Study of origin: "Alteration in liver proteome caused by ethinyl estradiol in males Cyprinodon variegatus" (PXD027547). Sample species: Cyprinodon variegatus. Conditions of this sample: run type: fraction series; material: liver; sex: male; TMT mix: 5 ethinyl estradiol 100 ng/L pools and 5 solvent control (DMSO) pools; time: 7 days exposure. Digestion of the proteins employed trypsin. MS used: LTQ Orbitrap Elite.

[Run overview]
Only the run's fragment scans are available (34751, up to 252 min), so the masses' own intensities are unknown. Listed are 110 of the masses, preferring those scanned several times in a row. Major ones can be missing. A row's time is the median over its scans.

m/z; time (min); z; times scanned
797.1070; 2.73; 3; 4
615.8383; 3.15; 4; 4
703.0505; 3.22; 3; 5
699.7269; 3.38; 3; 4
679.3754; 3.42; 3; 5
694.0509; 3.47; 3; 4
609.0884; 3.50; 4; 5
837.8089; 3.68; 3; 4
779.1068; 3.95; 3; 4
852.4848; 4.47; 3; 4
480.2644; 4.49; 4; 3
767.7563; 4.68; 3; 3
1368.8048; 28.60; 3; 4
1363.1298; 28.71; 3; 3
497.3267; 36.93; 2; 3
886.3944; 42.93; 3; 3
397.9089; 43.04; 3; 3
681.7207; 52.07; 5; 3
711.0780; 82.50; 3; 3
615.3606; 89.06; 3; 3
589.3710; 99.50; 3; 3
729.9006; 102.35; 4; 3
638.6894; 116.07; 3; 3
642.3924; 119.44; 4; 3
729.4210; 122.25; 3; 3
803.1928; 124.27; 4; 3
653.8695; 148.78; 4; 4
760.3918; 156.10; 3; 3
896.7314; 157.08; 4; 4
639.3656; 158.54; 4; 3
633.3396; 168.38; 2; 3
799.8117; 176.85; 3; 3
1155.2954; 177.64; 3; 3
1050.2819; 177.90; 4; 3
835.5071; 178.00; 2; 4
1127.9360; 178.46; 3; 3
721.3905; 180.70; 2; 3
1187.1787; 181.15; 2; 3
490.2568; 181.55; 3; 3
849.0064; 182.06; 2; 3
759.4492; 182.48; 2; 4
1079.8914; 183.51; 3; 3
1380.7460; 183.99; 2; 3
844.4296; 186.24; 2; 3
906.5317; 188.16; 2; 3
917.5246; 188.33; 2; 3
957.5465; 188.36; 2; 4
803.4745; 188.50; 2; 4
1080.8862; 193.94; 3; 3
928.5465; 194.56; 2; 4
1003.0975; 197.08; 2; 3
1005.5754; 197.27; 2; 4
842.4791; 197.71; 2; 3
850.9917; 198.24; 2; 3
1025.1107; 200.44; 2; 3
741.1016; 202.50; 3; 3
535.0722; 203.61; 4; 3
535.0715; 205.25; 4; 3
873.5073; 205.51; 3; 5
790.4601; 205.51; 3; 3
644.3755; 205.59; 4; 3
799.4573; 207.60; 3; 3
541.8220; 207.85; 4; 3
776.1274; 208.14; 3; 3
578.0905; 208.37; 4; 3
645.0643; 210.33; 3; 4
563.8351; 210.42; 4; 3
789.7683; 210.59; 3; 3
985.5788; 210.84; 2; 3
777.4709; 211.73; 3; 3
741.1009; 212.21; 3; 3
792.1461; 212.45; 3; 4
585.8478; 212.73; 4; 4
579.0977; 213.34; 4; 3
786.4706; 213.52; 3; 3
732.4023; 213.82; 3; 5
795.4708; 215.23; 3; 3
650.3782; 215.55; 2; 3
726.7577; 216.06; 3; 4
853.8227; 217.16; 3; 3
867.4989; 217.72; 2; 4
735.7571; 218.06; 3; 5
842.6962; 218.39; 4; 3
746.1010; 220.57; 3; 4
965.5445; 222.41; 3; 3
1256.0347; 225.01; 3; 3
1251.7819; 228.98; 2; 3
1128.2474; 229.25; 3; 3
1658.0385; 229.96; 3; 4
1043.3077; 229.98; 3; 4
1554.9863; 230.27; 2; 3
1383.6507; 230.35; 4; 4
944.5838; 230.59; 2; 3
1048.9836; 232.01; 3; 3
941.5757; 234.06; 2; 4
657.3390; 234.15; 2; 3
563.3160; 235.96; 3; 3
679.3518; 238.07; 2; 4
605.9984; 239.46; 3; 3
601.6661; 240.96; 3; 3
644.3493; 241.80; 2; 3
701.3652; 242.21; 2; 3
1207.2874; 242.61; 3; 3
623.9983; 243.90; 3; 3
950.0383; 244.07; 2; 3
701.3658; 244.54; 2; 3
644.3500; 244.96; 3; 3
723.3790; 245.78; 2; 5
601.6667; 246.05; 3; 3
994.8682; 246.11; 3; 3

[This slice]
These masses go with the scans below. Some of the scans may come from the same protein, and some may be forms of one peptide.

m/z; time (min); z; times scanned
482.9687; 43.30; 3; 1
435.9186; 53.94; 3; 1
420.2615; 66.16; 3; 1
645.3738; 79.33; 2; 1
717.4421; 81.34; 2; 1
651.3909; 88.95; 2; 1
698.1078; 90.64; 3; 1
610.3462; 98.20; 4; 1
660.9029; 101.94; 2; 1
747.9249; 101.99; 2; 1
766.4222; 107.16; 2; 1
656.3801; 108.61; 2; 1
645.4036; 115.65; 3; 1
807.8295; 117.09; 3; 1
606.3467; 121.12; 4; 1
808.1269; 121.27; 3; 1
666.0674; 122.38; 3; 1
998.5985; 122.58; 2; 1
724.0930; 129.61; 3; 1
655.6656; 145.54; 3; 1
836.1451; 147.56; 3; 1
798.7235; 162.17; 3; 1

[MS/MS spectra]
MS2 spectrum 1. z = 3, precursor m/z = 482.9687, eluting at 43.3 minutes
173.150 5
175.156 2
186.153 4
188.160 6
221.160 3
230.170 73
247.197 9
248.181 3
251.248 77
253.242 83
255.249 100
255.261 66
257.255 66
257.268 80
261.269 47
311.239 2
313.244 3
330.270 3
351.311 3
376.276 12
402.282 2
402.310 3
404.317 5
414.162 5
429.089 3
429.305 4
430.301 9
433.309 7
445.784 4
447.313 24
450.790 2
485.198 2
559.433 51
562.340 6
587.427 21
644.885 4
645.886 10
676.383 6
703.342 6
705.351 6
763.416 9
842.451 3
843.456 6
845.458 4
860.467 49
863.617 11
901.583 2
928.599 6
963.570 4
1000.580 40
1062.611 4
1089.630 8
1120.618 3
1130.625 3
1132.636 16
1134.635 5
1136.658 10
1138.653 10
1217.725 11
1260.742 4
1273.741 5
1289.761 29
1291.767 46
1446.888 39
Candidates:
1) (+229.16)-K(+229.16)PSNDAK(+229.16) 99%
Protein: Protein disulfide-isomerase A4 (A0A3Q2CL01)
Annotation: 230.17: intact tag, 559.43: a1, 860.47: y6, 1000.58: b5, 1446.89: precursor, 447.31: y2, 587.43: b1, 376.28: y1, 763.42: y5, 562.34: y3, 676.38: y4, 429.31: y2-H2O, 842.45: y6-H2O

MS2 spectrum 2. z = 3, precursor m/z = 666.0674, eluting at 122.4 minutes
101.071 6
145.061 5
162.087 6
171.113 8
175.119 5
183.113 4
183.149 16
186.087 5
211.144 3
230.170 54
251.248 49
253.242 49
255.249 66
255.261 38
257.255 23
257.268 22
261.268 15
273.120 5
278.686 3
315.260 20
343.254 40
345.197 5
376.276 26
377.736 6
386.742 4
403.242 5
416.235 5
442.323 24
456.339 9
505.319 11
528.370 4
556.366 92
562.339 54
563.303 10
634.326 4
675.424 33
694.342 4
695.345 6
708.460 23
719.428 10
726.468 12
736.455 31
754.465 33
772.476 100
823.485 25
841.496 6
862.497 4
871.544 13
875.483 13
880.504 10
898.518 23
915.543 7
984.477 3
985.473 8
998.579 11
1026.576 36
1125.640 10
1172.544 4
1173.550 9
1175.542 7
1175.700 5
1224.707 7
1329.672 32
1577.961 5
Candidates:
1) (+229.16)-IVNPTSGQVVPLGEK(+229.16) 99%
Protein: Medium-chain acyl-CoA ligase ACSF2, mitochondrial (A0A3Q2E2I4)
Annotation: 772.48: y5, 556.37: b3, 562.34: y3, 230.17: intact tag, 343.25: b1, 1026.58: b8, 675.42: y4, 754.47: b5, 736.46: b5-H2O, 376.28: y1, 823.49: b6-H2O, 442.32: b2, 898.52: b7, 315.26: a1, 183.15: PL-CO internal, 871.54: y6, 726.47: a5, 505.32: y2, 998.58: a8, 880.50: b7-H2O, 1125.64: b9, 171.11: LG internal, 1224.71: b10, 841.50: b6, 101.07: immonium Q, 377.74: y5-H2O++, 273.12: SGQ internal, 186.09: GQ internal, 145.06: SG internal, 528.37: a3, 386.74: y5++, 211.14: PL internal

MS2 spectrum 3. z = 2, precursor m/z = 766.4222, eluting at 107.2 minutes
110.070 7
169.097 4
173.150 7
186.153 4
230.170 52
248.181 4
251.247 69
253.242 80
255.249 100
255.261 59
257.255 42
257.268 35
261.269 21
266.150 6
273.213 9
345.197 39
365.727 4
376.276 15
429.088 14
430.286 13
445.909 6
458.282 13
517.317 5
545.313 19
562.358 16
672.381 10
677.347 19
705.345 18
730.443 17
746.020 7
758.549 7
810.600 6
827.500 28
Candidates:
1) (+229.16)-DISC(+57.02)PPAWK(+229.16) 95%
Protein: Methylthioribulose-1-phosphate dehydratase (APIP, A0A3Q2DSX7)
Annotation: 230.17: intact tag, 345.20: b1, 827.50: y5, 677.35: a4, 545.31: b3, 705.35: b4, 730.44: y4, 562.36: y2, 376.28: y1, 430.29: a2, 458.28: b2, 266.15: PPA internal, 517.32: a3, 365.73: y4++

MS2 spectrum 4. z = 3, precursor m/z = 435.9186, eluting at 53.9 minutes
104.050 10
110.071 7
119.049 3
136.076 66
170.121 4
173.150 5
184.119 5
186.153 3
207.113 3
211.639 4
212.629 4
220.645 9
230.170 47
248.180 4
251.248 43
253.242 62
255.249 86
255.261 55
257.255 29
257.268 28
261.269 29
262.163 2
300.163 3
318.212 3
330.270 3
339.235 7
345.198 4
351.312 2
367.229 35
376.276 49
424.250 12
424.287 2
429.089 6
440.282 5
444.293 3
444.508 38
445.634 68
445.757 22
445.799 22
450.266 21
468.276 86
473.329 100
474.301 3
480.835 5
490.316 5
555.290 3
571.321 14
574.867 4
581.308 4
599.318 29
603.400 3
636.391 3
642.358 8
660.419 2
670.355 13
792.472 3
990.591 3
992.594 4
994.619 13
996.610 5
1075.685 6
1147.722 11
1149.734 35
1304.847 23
Candidates:
1) (+229.16)-HTMAYPK(+229.16) 99%
Protein: Hydroxy-delta-5-steroid dehydrogenase, 3 beta- and steroid delta-isomerase (A0A3Q2E282)
Annotation: 473.33: y2, 468.28: b2, 136.08: immonium Y, 376.28: y1, 230.17: intact tag, 367.23: b1, 599.32: b3, 450.27: b2-H2O, 571.32: a3, 670.36: b4, 642.36: a4, 110.07: immonium H, 339.24: a1, 440.28: a2, 184.12: b1++, 581.31: b3-H2O, 636.39: y3, 300.16: b3++

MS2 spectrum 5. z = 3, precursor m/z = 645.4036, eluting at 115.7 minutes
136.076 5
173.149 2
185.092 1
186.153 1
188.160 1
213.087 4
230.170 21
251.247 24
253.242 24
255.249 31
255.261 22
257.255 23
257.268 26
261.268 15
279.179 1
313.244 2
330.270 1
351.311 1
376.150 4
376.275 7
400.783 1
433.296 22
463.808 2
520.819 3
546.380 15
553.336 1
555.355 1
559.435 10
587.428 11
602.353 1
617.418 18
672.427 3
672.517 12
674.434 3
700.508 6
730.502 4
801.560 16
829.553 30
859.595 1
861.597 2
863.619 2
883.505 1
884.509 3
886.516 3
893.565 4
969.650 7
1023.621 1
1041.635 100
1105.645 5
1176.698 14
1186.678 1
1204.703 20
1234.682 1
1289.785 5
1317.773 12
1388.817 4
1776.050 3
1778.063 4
Candidates:
1) (+229.16)-K(+229.16)LEPDYLALGK(+229.16) 99%
Protein: Protein disulfide-isomerase A4 (A0A3Q2CL01)
Annotation: 1041.64: b5, 829.55: b3, 433.30: y2, 230.17: intact tag, 1204.70: b6, 617.42: y4, 801.56: a3, 546.38: y3, 1176.70: a6, 672.52: a2, 1317.77: b7, 587.43: b1, 559.44: a1, 376.28: y1, 700.51: b2, 1105.65: y8, 136.08: immonium Y, 1289.79: a7, 1388.82: b8, 376.15: PDY internal, 893.57: y6, 730.50: y5, 213.09: PD internal, 463.81: b4++, 1023.62: b5-H2O, 1234.68: y9, 1186.68: b6-H2O, 185.09: PD-CO internal

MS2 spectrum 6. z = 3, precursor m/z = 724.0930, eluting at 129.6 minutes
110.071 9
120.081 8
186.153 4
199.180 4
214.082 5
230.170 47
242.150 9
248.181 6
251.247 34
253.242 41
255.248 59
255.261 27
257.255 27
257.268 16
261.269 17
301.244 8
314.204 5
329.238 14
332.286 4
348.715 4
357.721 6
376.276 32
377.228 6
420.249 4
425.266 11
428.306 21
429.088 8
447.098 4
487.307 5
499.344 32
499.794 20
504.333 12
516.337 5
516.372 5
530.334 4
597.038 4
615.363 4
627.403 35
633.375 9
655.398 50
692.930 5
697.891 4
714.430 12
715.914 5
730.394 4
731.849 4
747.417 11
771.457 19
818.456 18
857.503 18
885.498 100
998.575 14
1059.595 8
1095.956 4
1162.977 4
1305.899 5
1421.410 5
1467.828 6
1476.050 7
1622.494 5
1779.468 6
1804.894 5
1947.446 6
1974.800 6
Candidates:
1) (+229.16)-VVAQSGNIIAGIANEQK(+229.16) 99%
Protein: GMP synthase [glutamine-hydrolyzing] (A0A3Q2E5L2)
Annotation: 885.50: b7, 230.17: intact tag, 627.40: b4, 376.28: y1, 499.34: b3, 428.31: b2, 771.46: b6, 818.46: y5, 857.50: a7, 998.58: b8, 329.24: b1, 714.43: b5, 504.33: y2, 747.42: y4, 633.38: y3, 242.15: IAG internal, 1059.60: y8, 301.24: a1, 487.31: y2-NH3, 615.36: y3-H2O, 730.39: y4-NH3

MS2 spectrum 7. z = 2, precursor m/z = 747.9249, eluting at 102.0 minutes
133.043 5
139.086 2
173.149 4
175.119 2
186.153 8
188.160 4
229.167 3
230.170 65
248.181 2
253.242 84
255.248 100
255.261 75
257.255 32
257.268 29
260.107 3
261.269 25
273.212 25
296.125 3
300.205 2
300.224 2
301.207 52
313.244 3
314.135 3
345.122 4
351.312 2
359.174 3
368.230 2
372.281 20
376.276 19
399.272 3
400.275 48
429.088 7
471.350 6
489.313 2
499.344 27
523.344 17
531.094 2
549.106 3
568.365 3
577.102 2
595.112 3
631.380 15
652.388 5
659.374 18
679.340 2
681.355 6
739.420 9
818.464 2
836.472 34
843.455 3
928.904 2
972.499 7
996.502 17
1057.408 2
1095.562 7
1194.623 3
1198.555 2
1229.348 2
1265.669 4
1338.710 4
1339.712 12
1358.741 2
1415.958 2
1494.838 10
Candidates:
1) (+229.16)-AVVC(+57.02)PSEFK(+229.16) 99%
Protein: Medium-chain acyl-CoA ligase ACSF2, mitochondrial (A0A3Q2E2I4)
Annotation: 230.17: intact tag, 301.21: b1, 400.28: b2, 836.47: y5, 499.34: b3, 273.21: a1, 372.28: a2, 376.28: y1, 659.37: b4, 996.50: y6, 523.34: y2, 631.38: a4, 1494.84: precursor, 739.42: y4, 972.50: b7, 1095.56: y7, 471.35: a3, 133.04: immonium C(cam), 652.39: y3, 345.12: C(+57.02)PS internal, 314.14: PSE internal, 843.46: b6, 359.17: VVC(+57.02) internal, 296.13: PSE-H2O internal, 818.46: y5-H2O

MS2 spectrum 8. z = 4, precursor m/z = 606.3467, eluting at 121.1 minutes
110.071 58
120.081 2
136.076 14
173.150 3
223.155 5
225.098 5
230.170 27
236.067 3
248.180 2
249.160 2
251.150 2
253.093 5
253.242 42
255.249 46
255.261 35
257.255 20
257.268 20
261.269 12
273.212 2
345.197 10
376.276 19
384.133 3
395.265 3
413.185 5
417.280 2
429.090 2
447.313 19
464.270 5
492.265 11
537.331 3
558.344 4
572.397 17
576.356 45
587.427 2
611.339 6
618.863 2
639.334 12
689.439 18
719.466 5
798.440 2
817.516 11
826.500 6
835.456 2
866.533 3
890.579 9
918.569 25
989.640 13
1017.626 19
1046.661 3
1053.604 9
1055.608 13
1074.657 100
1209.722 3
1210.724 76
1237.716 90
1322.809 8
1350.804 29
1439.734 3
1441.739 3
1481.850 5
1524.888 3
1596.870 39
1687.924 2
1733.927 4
Candidates:
1) (+229.16)-K(+229.16)TETVGYIMDHIEAK(+229.16) 99%
Protein: Medium-chain acyl-CoA ligase ACSF2, mitochondrial (A0A3Q2E2I4)
Annotation: 1074.66: b6, 1237.72: b7, 110.07: immonium H, 576.36: y3, 1596.87: b10, 1350.80: b8, 230.17: intact tag, 918.57: b4, 447.31: y2, 376.28: y1, 1017.63: b5, 689.44: y4, 136.08: immonium Y, 989.64: a5, 817.52: b3, 1322.81: a8, 826.50: y5, 1481.85: b9, 223.16: HI-CO internal, 253.09: DH internal, 225.10: DH-CO internal, 1733.93: b11, 558.34: y3-H2O, 384.13: MDH internal, 1046.66: a6, 1209.72: a7, 587.43: b1, 251.15: HI internal

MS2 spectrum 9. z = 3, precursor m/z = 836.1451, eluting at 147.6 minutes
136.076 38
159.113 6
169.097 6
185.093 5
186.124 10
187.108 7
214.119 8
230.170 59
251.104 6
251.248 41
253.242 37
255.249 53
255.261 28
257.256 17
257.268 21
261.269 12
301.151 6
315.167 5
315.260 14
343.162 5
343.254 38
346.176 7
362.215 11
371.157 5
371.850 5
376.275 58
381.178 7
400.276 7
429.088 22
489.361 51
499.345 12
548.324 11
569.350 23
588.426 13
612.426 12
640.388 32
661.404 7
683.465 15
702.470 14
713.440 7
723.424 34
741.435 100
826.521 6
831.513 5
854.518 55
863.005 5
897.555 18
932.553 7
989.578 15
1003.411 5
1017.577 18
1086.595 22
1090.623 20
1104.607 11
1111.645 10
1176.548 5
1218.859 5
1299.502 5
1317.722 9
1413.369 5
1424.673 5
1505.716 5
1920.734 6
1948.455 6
Candidates:
1) (+229.16)-IPEATIYSVNVTGTENVIK(+229.16) 99%
Protein: Hydroxy-delta-5-steroid dehydrogenase, 3 beta- and steroid delta-isomerase (A0A3Q2E282)
Annotation: 741.44: b5, 230.17: intact tag, 376.28: y1, 854.52: b6, 489.36: y2, 136.08: immonium Y, 343.25: b1, 723.42: b5-H2O, 640.39: b4, 569.35: b3, 1086.60: b8-H2O, 1090.62: y8, 1017.58: b7, 989.58: y7, 702.47: y4, 315.26: a1, 588.43: y3, 1104.61: b8, 186.12: VN-CO internal, 1317.72: b10, 214.12: VN internal, 713.44: a5, 932.55: y6, 187.11: SV internal, 159.11: SV-CO internal, 169.10: SV-H2O internal, 301.15: SVN internal, 251.10: YS internal, 826.52: a6, 343.16: ENV internal, 831.51: y5, 315.17: NVT internal

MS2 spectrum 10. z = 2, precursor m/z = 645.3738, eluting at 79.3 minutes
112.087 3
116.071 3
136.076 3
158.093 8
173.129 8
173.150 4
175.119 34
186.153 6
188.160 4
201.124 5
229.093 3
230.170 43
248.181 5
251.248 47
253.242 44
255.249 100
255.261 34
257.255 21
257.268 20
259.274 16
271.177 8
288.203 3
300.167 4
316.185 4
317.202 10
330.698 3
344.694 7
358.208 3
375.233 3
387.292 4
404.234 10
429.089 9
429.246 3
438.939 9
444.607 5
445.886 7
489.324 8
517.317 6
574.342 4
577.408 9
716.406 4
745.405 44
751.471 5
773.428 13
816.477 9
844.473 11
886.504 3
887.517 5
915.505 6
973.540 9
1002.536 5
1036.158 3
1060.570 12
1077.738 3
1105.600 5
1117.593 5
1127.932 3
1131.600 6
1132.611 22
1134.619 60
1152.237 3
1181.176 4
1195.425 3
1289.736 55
Candidates:
1) (+229.16)-SSLGGGGVASLR 99%
Protein: Si:ch73-132f6.5 (A0A3Q2DGP9)
Annotation: 1289.74: precursor, 745.41: b7, 230.17: intact tag, 175.12: y1, 773.43: y9, 844.47: b8, 317.20: b1, 404.23: b2, 973.54: y11, 816.48: a8, 271.18: y2-NH3, 489.32: a3, 158.09: y1-NH3, 915.51: b9, 517.32: b3, 887.52: a9, 1002.54: b10, 716.41: y8, 574.34: b4, 358.21: y3-NH3, 886.50: y10, 288.20: y2, 429.25: y4-NH3, 375.23: y3, 112.09: immonium R-NH3, 229.09: GGGG internal

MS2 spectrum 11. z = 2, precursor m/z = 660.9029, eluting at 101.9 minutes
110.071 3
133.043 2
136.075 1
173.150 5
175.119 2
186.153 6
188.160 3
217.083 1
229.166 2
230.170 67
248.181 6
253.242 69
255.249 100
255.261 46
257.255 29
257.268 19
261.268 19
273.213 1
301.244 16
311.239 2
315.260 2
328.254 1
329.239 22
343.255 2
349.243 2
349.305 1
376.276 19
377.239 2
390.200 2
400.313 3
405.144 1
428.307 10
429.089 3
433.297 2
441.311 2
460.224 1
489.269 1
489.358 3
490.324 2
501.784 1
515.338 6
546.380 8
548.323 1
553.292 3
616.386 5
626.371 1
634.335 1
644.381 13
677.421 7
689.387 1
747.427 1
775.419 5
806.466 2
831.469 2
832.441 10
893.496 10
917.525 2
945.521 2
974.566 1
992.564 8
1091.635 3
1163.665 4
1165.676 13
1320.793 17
Candidates:
1) (+229.16)-VVSEMGIK(+229.16) 99%
Protein: Medium-chain acyl-CoA ligase ACSF2, mitochondrial (A0A3Q2E2I4)
Annotation: 230.17: intact tag, 329.24: b1, 376.28: y1, 1320.79: precursor, 301.24: a1, 644.38: b4, 832.44: b6, 893.50: y6, 428.31: b2, 546.38: y3, 992.56: y7, 677.42: y4, 515.34: b3, 616.39: a4, 775.42: b5, 400.31: a2, 489.36: y2, 945.52: b7, 806.47: y5, 747.43: a5, 405.14: SEMG internal, 626.37: b4-H2O

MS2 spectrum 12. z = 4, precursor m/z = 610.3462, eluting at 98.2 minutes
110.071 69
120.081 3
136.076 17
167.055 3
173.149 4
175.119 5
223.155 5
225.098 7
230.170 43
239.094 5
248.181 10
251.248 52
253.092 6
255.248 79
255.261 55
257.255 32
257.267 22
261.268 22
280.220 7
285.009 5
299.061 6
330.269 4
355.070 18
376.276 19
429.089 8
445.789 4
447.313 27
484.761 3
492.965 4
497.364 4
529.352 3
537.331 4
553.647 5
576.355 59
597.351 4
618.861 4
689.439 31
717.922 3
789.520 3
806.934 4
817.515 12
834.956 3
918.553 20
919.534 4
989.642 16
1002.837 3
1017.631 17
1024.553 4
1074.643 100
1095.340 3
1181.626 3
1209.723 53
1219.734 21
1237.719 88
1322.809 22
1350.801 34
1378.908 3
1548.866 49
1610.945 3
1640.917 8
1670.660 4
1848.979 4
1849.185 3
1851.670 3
Relative to scan 8, the neutral mass is about 16.00 Da heavier. The peaks in common include that scan's b5, b6, b7, b8, y1, y2, y3 and y4.
Candidates:
1) (+229.16)-K(+229.16)TETVGYIM(+15.99)DHIEAK(+229.16) 99%
Protein: Medium-chain acyl-CoA ligase ACSF2, mitochondrial (A0A3Q2E2I4)
Annotation: 1074.64: b6, 1237.72: b7, 110.07: immonium H, 576.36: y3, 1209.72: a7, 1548.87: b10-CH4SO, 230.17: intact tag, 1350.80: b8, 689.44: y4, 447.31: y2, 1322.81: a8, 376.28: y1, 1017.63: b5, 136.08: immonium Y, 989.64: a5, 817.52: b3, 225.10: DH-CO internal, 253.09: DH internal, 806.93: b10++, 789.52: a3

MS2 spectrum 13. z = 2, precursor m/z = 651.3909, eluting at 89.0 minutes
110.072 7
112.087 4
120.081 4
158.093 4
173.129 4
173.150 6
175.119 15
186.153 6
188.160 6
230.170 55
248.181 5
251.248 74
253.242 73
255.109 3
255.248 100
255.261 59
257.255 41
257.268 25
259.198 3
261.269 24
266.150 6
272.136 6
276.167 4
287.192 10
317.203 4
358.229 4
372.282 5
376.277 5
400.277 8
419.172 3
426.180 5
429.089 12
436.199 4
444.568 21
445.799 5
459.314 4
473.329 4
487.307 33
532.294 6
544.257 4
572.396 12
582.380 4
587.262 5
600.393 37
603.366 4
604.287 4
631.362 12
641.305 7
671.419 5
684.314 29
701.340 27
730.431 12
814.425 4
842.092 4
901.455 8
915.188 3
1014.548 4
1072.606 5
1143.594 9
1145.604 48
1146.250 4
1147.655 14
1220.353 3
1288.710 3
Candidates:
1) (+229.16)-SQSVVLGLNR 70%
Protein: Glutathione synthetase (A0A3Q2ECY2), if the peptide is right
Annotation: 230.17: intact tag, 175.12: y1, 730.43: b5, 631.36: b4, 532.29: b3, 272.14: y2-NH3, 671.42: y6, 603.37: a4, 317.20: b1, 158.09: y1-NH3, 112.09: immonium R-NH3

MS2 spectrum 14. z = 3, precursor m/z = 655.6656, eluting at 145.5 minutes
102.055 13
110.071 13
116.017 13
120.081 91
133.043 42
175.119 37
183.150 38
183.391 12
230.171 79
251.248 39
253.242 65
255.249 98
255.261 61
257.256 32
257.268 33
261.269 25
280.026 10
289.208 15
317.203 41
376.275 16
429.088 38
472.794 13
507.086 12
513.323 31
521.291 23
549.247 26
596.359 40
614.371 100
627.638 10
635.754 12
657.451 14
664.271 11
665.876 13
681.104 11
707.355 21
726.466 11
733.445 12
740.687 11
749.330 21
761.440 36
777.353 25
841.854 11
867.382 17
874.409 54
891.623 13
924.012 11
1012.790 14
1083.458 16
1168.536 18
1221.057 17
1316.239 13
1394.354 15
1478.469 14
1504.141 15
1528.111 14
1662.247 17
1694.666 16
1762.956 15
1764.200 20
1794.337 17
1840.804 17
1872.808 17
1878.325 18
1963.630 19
Candidates:
1) (+229.16)-SPVTFLGC(+57.02)PLDNMER 99%
Protein: Medium-chain acyl-CoA ligase ACSF2, mitochondrial (A0A3Q2E2I4)
Annotation: 614.37: b4, 120.08: immonium F, 230.17: intact tag, 874.41: y7, 133.04: immonium C(cam), 317.20: b1, 596.36: b4-H2O, 175.12: y1, 761.44: b5, 513.32: b3, 549.25: y4, 777.35: y6, 289.21: a1, 102.06: immonium E, 733.45: a5, 664.27: y5

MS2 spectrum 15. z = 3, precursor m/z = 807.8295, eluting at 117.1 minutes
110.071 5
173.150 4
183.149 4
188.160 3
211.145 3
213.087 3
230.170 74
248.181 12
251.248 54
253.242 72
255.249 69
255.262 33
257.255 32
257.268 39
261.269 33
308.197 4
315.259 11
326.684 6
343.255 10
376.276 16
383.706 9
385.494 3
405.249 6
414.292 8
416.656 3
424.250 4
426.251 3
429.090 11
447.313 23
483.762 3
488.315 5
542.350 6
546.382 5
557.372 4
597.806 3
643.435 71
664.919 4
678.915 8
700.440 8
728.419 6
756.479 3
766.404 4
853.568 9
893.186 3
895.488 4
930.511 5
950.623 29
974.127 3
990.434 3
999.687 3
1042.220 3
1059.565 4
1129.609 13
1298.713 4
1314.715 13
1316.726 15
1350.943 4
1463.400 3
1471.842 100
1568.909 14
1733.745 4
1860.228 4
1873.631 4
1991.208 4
Candidates:
1) (+229.16)-IAQTLK(+229.16)ENDPPIPVAK(+229.16) 99%
Protein: Protein disulfide-isomerase A4 (A0A3Q2CL01)
Annotation: 1471.84: b9, 230.17: intact tag, 643.44: y4, 950.62: y7, 447.31: y2, 376.28: y1, 1568.91: b10, 315.26: a1, 343.26: b1, 853.57: y6, 414.29: b2, 678.92: b8++, 405.25: PPIP internal, 542.35: b3, 546.38: y3, 557.37: b6++, 308.20: PPI internal, 756.48: b5

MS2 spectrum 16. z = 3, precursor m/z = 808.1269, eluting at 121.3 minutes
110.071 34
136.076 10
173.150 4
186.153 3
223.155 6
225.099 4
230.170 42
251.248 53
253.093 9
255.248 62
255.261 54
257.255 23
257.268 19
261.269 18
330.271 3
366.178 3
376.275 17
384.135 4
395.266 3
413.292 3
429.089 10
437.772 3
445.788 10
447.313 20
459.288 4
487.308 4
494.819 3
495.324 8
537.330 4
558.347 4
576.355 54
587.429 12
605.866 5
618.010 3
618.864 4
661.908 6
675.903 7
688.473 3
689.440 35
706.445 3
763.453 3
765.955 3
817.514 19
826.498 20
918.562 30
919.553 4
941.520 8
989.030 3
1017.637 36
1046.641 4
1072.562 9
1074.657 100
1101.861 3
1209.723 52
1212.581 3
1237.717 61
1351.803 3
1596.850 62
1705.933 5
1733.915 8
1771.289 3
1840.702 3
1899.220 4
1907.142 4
The same neutral mass as scan 8, at another charge and at about the same time. Recurring here: that scan's b7, b10, b11, y1, y2, y3, y4 and y5.
Candidates:
1) (+229.16)-K(+229.16)TETVGYIMDHIEAK(+229.16) 99%
Protein: Medium-chain acyl-CoA ligase ACSF2, mitochondrial (A0A3Q2E2I4)
Annotation: 1074.66: b6, 1596.85: b10, 1237.72: b7, 576.36: y3, 1209.72: a7, 230.17: intact tag, 1017.64: b5, 689.44: y4, 110.07: immonium H, 918.56: b4, 447.31: y2, 826.50: y5, 817.51: b3, 376.28: y1, 587.43: b1, 136.08: immonium Y, 253.09: DH internal, 1072.56: y7, 941.52: y6, 1733.92: b11, 675.90: b8++, 1705.93: a11, 225.10: DH-CO internal, 558.35: y3-H2O, 384.14: MDH internal, 366.18: DHI internal, 688.47: b2

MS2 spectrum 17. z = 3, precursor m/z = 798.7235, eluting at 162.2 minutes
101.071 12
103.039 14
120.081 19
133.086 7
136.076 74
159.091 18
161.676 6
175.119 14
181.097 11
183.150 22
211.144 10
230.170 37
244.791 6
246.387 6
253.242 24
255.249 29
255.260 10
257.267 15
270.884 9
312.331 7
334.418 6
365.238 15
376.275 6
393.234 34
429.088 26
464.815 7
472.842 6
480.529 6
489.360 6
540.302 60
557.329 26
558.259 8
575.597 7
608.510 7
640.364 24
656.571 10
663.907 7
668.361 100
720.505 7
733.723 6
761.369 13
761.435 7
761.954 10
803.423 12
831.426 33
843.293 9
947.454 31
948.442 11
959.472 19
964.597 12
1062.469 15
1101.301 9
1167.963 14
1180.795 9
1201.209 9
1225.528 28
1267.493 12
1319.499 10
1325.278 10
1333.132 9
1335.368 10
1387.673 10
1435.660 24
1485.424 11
Candidates:
1) (+229.16)-YFQYQPLYDWNQC(+57.02)LAR 99%
Protein: Hydroxy-delta-5-steroid dehydrogenase, 3 beta- and steroid delta-isomerase (A0A3Q2E282)
Annotation: 668.36: b3, 136.08: immonium Y, 540.30: b2, 230.17: intact tag, 393.23: b1, 831.43: b4, 947.45: y7, 1225.53: y9, 640.36: a3, 1435.66: y11, 183.15: PL-CO internal, 959.47: b5, 120.08: immonium F, 159.09: immonium W, 365.24: a1, 1062.47: y8, 175.12: y1, 761.37: y6, 803.42: a4, 101.07: immonium Q, 211.14: PL internal

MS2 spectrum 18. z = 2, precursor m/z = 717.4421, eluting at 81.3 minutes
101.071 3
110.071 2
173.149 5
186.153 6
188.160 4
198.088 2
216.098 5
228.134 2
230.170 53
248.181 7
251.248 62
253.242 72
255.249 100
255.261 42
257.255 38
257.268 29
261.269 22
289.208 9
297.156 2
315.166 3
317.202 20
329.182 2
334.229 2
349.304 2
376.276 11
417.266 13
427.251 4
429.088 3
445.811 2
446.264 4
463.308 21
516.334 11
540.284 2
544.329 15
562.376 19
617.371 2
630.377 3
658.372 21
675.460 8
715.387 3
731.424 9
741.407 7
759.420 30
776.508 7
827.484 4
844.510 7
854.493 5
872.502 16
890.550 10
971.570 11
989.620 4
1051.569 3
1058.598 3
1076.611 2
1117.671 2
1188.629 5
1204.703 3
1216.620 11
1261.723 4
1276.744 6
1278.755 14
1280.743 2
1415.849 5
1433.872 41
Candidates:
1) (+229.16)-SQVNTIVSK(+229.16) 99%
Protein: Zgc:110843 (A0A3Q2DCZ6)
Annotation: 230.17: intact tag, 1433.87: precursor, 759.42: b5, 658.37: b4, 463.31: y2, 317.20: b1, 562.38: y3, 872.50: b6, 544.33: b3, 417.27: a2, 376.28: y1, 971.57: b7, 516.33: a3, 890.55: y6, 731.42: a5, 289.21: a1, 675.46: y4, 776.51: y5, 844.51: a6, 741.41: b5-H2O, 854.49: b6-H2O, 989.62: y7, 427.25: b2-H2O, 630.38: a4, 1058.60: b8, 101.07: immonium Q, 315.17: VNT internal, 329.18: NTI internal, 1117.67: y8, 297.16: VNT-H2O internal

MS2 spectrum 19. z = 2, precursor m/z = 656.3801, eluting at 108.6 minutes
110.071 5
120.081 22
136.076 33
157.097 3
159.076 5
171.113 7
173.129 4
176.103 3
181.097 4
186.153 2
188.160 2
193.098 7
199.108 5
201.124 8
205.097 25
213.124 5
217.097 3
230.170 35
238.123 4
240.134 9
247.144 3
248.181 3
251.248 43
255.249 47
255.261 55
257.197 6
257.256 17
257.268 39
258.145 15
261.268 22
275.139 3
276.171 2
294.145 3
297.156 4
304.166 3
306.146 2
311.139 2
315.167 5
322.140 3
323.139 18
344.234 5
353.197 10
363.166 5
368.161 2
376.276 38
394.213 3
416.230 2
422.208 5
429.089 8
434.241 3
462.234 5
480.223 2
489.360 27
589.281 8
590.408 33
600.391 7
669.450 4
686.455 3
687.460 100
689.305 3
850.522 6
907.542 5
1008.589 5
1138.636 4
Candidates:
1) FGVTGYPTLK(+229.16) 99%
Protein: Protein disulfide-isomerase A4 (A0A3Q2CL01)
Annotation: 687.46: y4, 376.28: y1, 230.17: intact tag, 136.08: immonium Y, 590.41: y3, 489.36: y2, 205.10: b2, 120.08: immonium F, 258.15: GVT internal, 240.13: GVT-H2O internal, 850.52: y5, 315.17: GVTG internal, 907.54: y6, 462.23: b5, 1008.59: y7, 669.45: y4-H2O, 322.14: TGY internal, 304.17: b3, 434.24: a5, 276.17: a3

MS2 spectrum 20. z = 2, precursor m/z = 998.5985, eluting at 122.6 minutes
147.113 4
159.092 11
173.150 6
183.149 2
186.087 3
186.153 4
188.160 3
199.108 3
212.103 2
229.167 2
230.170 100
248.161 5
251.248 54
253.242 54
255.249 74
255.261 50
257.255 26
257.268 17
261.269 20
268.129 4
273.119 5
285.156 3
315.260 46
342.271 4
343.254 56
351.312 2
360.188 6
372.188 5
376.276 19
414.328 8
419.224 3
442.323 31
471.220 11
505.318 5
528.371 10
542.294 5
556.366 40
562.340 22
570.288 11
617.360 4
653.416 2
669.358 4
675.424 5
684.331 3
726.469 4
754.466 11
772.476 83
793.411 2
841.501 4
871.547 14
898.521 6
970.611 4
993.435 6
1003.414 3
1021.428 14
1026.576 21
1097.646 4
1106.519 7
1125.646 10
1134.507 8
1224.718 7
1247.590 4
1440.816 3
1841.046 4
The same neutral mass as scan 2, in a different charge state and at about the same time. Shared peaks include scan 2's b9, b10, y1, y2, y3, y4, y5 and y6.
Candidates:
1) (+229.16)-IVNPTSGQVVPLGEK(+229.16) 99%
Protein: Medium-chain acyl-CoA ligase ACSF2, mitochondrial (A0A3Q2E2I4)
Annotation: 230.17: intact tag, 772.48: y5, 343.25: b1, 315.26: a1, 556.37: b3, 442.32: b2, 562.34: y3, 1026.58: b8, 376.28: y1, 871.55: y6, 754.47: b5, 471.22: PTSGQ internal, 570.29: PTSGQV internal, 1125.65: b9, 528.37: a3, 414.33: a2, 1224.72: b10, 898.52: b7, 675.42: y4, 505.32: y2, 372.19: SGQV internal, 273.12: SGQ internal, 841.50: b6, 726.47: a5, 1097.65: a9, 970.61: y7, 199.11: PT internal, 186.09: GQ internal, 1440.82: y12, 285.16: GQV internal, 212.10: NP internal, 653.42: b4

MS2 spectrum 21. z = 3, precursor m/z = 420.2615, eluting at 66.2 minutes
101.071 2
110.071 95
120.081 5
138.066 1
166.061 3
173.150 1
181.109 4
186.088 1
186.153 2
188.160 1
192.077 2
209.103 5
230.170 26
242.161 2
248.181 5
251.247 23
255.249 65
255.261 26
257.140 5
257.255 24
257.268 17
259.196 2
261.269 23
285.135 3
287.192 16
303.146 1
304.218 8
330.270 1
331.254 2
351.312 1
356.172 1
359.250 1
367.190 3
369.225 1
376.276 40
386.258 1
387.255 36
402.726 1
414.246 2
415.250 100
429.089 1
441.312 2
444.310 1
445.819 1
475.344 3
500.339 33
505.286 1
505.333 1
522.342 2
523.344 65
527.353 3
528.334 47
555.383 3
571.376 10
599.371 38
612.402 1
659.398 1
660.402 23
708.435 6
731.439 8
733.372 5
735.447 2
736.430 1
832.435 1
Candidates:
1) (+229.16)-GQIAHFK(+229.16) 99%
Protein: Medium-chain acyl-CoA ligase ACSF2, mitochondrial (A0A3Q2E2I4)
Annotation: 415.25: b2, 110.07: immonium H, 523.34: y2, 528.33: b3, 376.28: y1, 599.37: b4, 387.26: a2, 500.34: a3, 230.17: intact tag, 660.40: y3, 287.19: b1, 571.38: a4, 731.44: y4, 708.44: a5, 120.08: immonium F, 257.14: HF-CO internal, 209.10: AH internal, 181.11: AH-CO internal, 285.14: HF internal, 259.20: a1, 101.07: immonium Q, 359.25: y1-NH3, 736.43: b5, 356.17: AHF internal, 505.33: y2-H2O

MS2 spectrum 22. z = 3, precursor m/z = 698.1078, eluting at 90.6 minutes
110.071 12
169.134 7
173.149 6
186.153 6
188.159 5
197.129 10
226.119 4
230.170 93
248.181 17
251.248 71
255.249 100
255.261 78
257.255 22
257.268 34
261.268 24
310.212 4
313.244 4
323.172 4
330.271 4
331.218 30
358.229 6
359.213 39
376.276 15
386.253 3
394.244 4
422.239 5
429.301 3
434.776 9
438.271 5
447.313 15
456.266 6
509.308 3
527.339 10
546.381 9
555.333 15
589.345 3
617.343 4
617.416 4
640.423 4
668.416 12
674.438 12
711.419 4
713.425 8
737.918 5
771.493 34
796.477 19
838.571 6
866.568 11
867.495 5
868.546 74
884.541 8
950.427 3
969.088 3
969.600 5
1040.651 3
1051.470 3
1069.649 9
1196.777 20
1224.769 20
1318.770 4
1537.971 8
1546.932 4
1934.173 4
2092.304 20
Candidates:
1) (+229.16)-EPVLQAK(+229.16)PPGAVAK(+229.16) 99%
Protein: NADH dehydrogenase [ubiquinone] 1 beta subcomplex subunit 6 (A0A3Q2CAW2)
Annotation: 230.17: intact tag, 868.55: y7, 359.21: b1, 771.49: y6, 331.22: a1, 1196.78: a7, 1224.77: b7, 2092.30: precursor, 796.48: b5, 555.33: b3, 447.31: y2, 376.28: y1, 674.44: y5, 668.42: b4, 866.57: PVLQAK(+229.16) internal, 527.34: a3, 546.38: y3, 434.78: y7++, 1537.97: y11, 456.27: b2, 438.27: PVLQ internal, 422.24: PPGAV internal, 617.42: y4, 640.42: a4, 323.17: PPGA internal, 226.12: PGA internal, 310.21: PVL internal, 1546.93: b11, 509.31: PVLQA internal, 429.30: y2-H2O, 386.25: y6++

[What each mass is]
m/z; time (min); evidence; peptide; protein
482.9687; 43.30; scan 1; (+229.16)-K(+229.16)PSNDAK(+229.16); Protein disulfide-isomerase A4 (A0A3Q2CL01)
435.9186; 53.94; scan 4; (+229.16)-HTMAYPK(+229.16); Hydroxy-delta-5-steroid dehydrogenase, 3 beta- and steroid delta-isomerase (A0A3Q2E282)
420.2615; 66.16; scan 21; (+229.16)-GQIAHFK(+229.16); Medium-chain acyl-CoA ligase ACSF2, mitochondrial (A0A3Q2E2I4)
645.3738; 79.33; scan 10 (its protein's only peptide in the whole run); (+229.16)-SSLGGGGVASLR; Si:ch73-132f6.5 (A0A3Q2DGP9) (rests on one peptide)
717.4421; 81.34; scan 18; (+229.16)-SQVNTIVSK(+229.16); Zgc:110843 (A0A3Q2DCZ6)
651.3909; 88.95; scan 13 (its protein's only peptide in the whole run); (+229.16)-SQSVVLGLNR (uncertain); Glutathione synthetase (A0A3Q2ECY2), if the peptide is right (rests on one peptide)
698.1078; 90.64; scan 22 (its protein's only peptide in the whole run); (+229.16)-EPVLQAK(+229.16)PPGAVAK(+229.16); NADH dehydrogenase [ubiquinone] 1 beta subcomplex subunit 6 (A0A3Q2CAW2) (rests on one peptide)
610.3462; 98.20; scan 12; (+229.16)-K(+229.16)TETVGYIM(+15.99)DHIEAK(+229.16); Medium-chain acyl-CoA ligase ACSF2, mitochondrial (A0A3Q2E2I4)
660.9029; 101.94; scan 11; (+229.16)-VVSEMGIK(+229.16); Medium-chain acyl-CoA ligase ACSF2, mitochondrial (A0A3Q2E2I4)
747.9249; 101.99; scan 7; (+229.16)-AVVC(+57.02)PSEFK(+229.16); Medium-chain acyl-CoA ligase ACSF2, mitochondrial (A0A3Q2E2I4)
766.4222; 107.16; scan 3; (+229.16)-DISC(+57.02)PPAWK(+229.16); APIP
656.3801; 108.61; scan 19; FGVTGYPTLK(+229.16); Protein disulfide-isomerase A4 (A0A3Q2CL01)
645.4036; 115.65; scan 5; (+229.16)-K(+229.16)LEPDYLALGK(+229.16); Protein disulfide-isomerase A4 (A0A3Q2CL01)
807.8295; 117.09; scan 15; (+229.16)-IAQTLK(+229.16)ENDPPIPVAK(+229.16); Protein disulfide-isomerase A4 (A0A3Q2CL01)
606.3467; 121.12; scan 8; (+229.16)-K(+229.16)TETVGYIMDHIEAK(+229.16); Medium-chain acyl-CoA ligase ACSF2, mitochondrial (A0A3Q2E2I4)
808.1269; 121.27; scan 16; (+229.16)-K(+229.16)TETVGYIMDHIEAK(+229.16); Medium-chain acyl-CoA ligase ACSF2, mitochondrial (A0A3Q2E2I4)
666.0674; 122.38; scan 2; (+229.16)-IVNPTSGQVVPLGEK(+229.16); Medium-chain acyl-CoA ligase ACSF2, mitochondrial (A0A3Q2E2I4)
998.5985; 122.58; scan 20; (+229.16)-IVNPTSGQVVPLGEK(+229.16); Medium-chain acyl-CoA ligase ACSF2, mitochondrial (A0A3Q2E2I4)
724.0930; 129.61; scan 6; (+229.16)-VVAQSGNIIAGIANEQK(+229.16); GMP synthase [glutamine-hydrolyzing] (A0A3Q2E5L2)
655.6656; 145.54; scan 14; (+229.16)-SPVTFLGC(+57.02)PLDNMER; Medium-chain acyl-CoA ligase ACSF2, mitochondrial (A0A3Q2E2I4)
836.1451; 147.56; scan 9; (+229.16)-IPEATIYSVNVTGTENVIK(+229.16); Hydroxy-delta-5-steroid dehydrogenase, 3 beta- and steroid delta-isomerase (A0A3Q2E282)
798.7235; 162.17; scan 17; (+229.16)-YFQYQPLYDWNQC(+57.02)LAR; Hydroxy-delta-5-steroid dehydrogenase, 3 beta- and steroid delta-isomerase (A0A3Q2E282)

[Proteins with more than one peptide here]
- Scans 1, 5, 15 and 19: 4 peptides of Protein disulfide-isomerase A4 (A0A3Q2CL01). These scans cover residues 96-111, 239-248, 393-399 and 552-562 of its 636 residues.
- Scans 2, 7, 8, 11, 12, 14, 16, 20 and 21: 6 peptides of Medium-chain acyl-CoA ligase ACSF2, mitochondrial (A0A3Q2E2I4). These scans cover residues 172-180, 390-397, 409-453 and 570-576 of its 609 residues.
- Scans 4, 9 and 17: 3 peptides of Hydroxy-delta-5-steroid dehydrogenase, 3 beta- and steroid delta-isomerase (A0A3Q2E282). These scans cover residues 95-113, 154-160 and 336-351 of its 366 residues.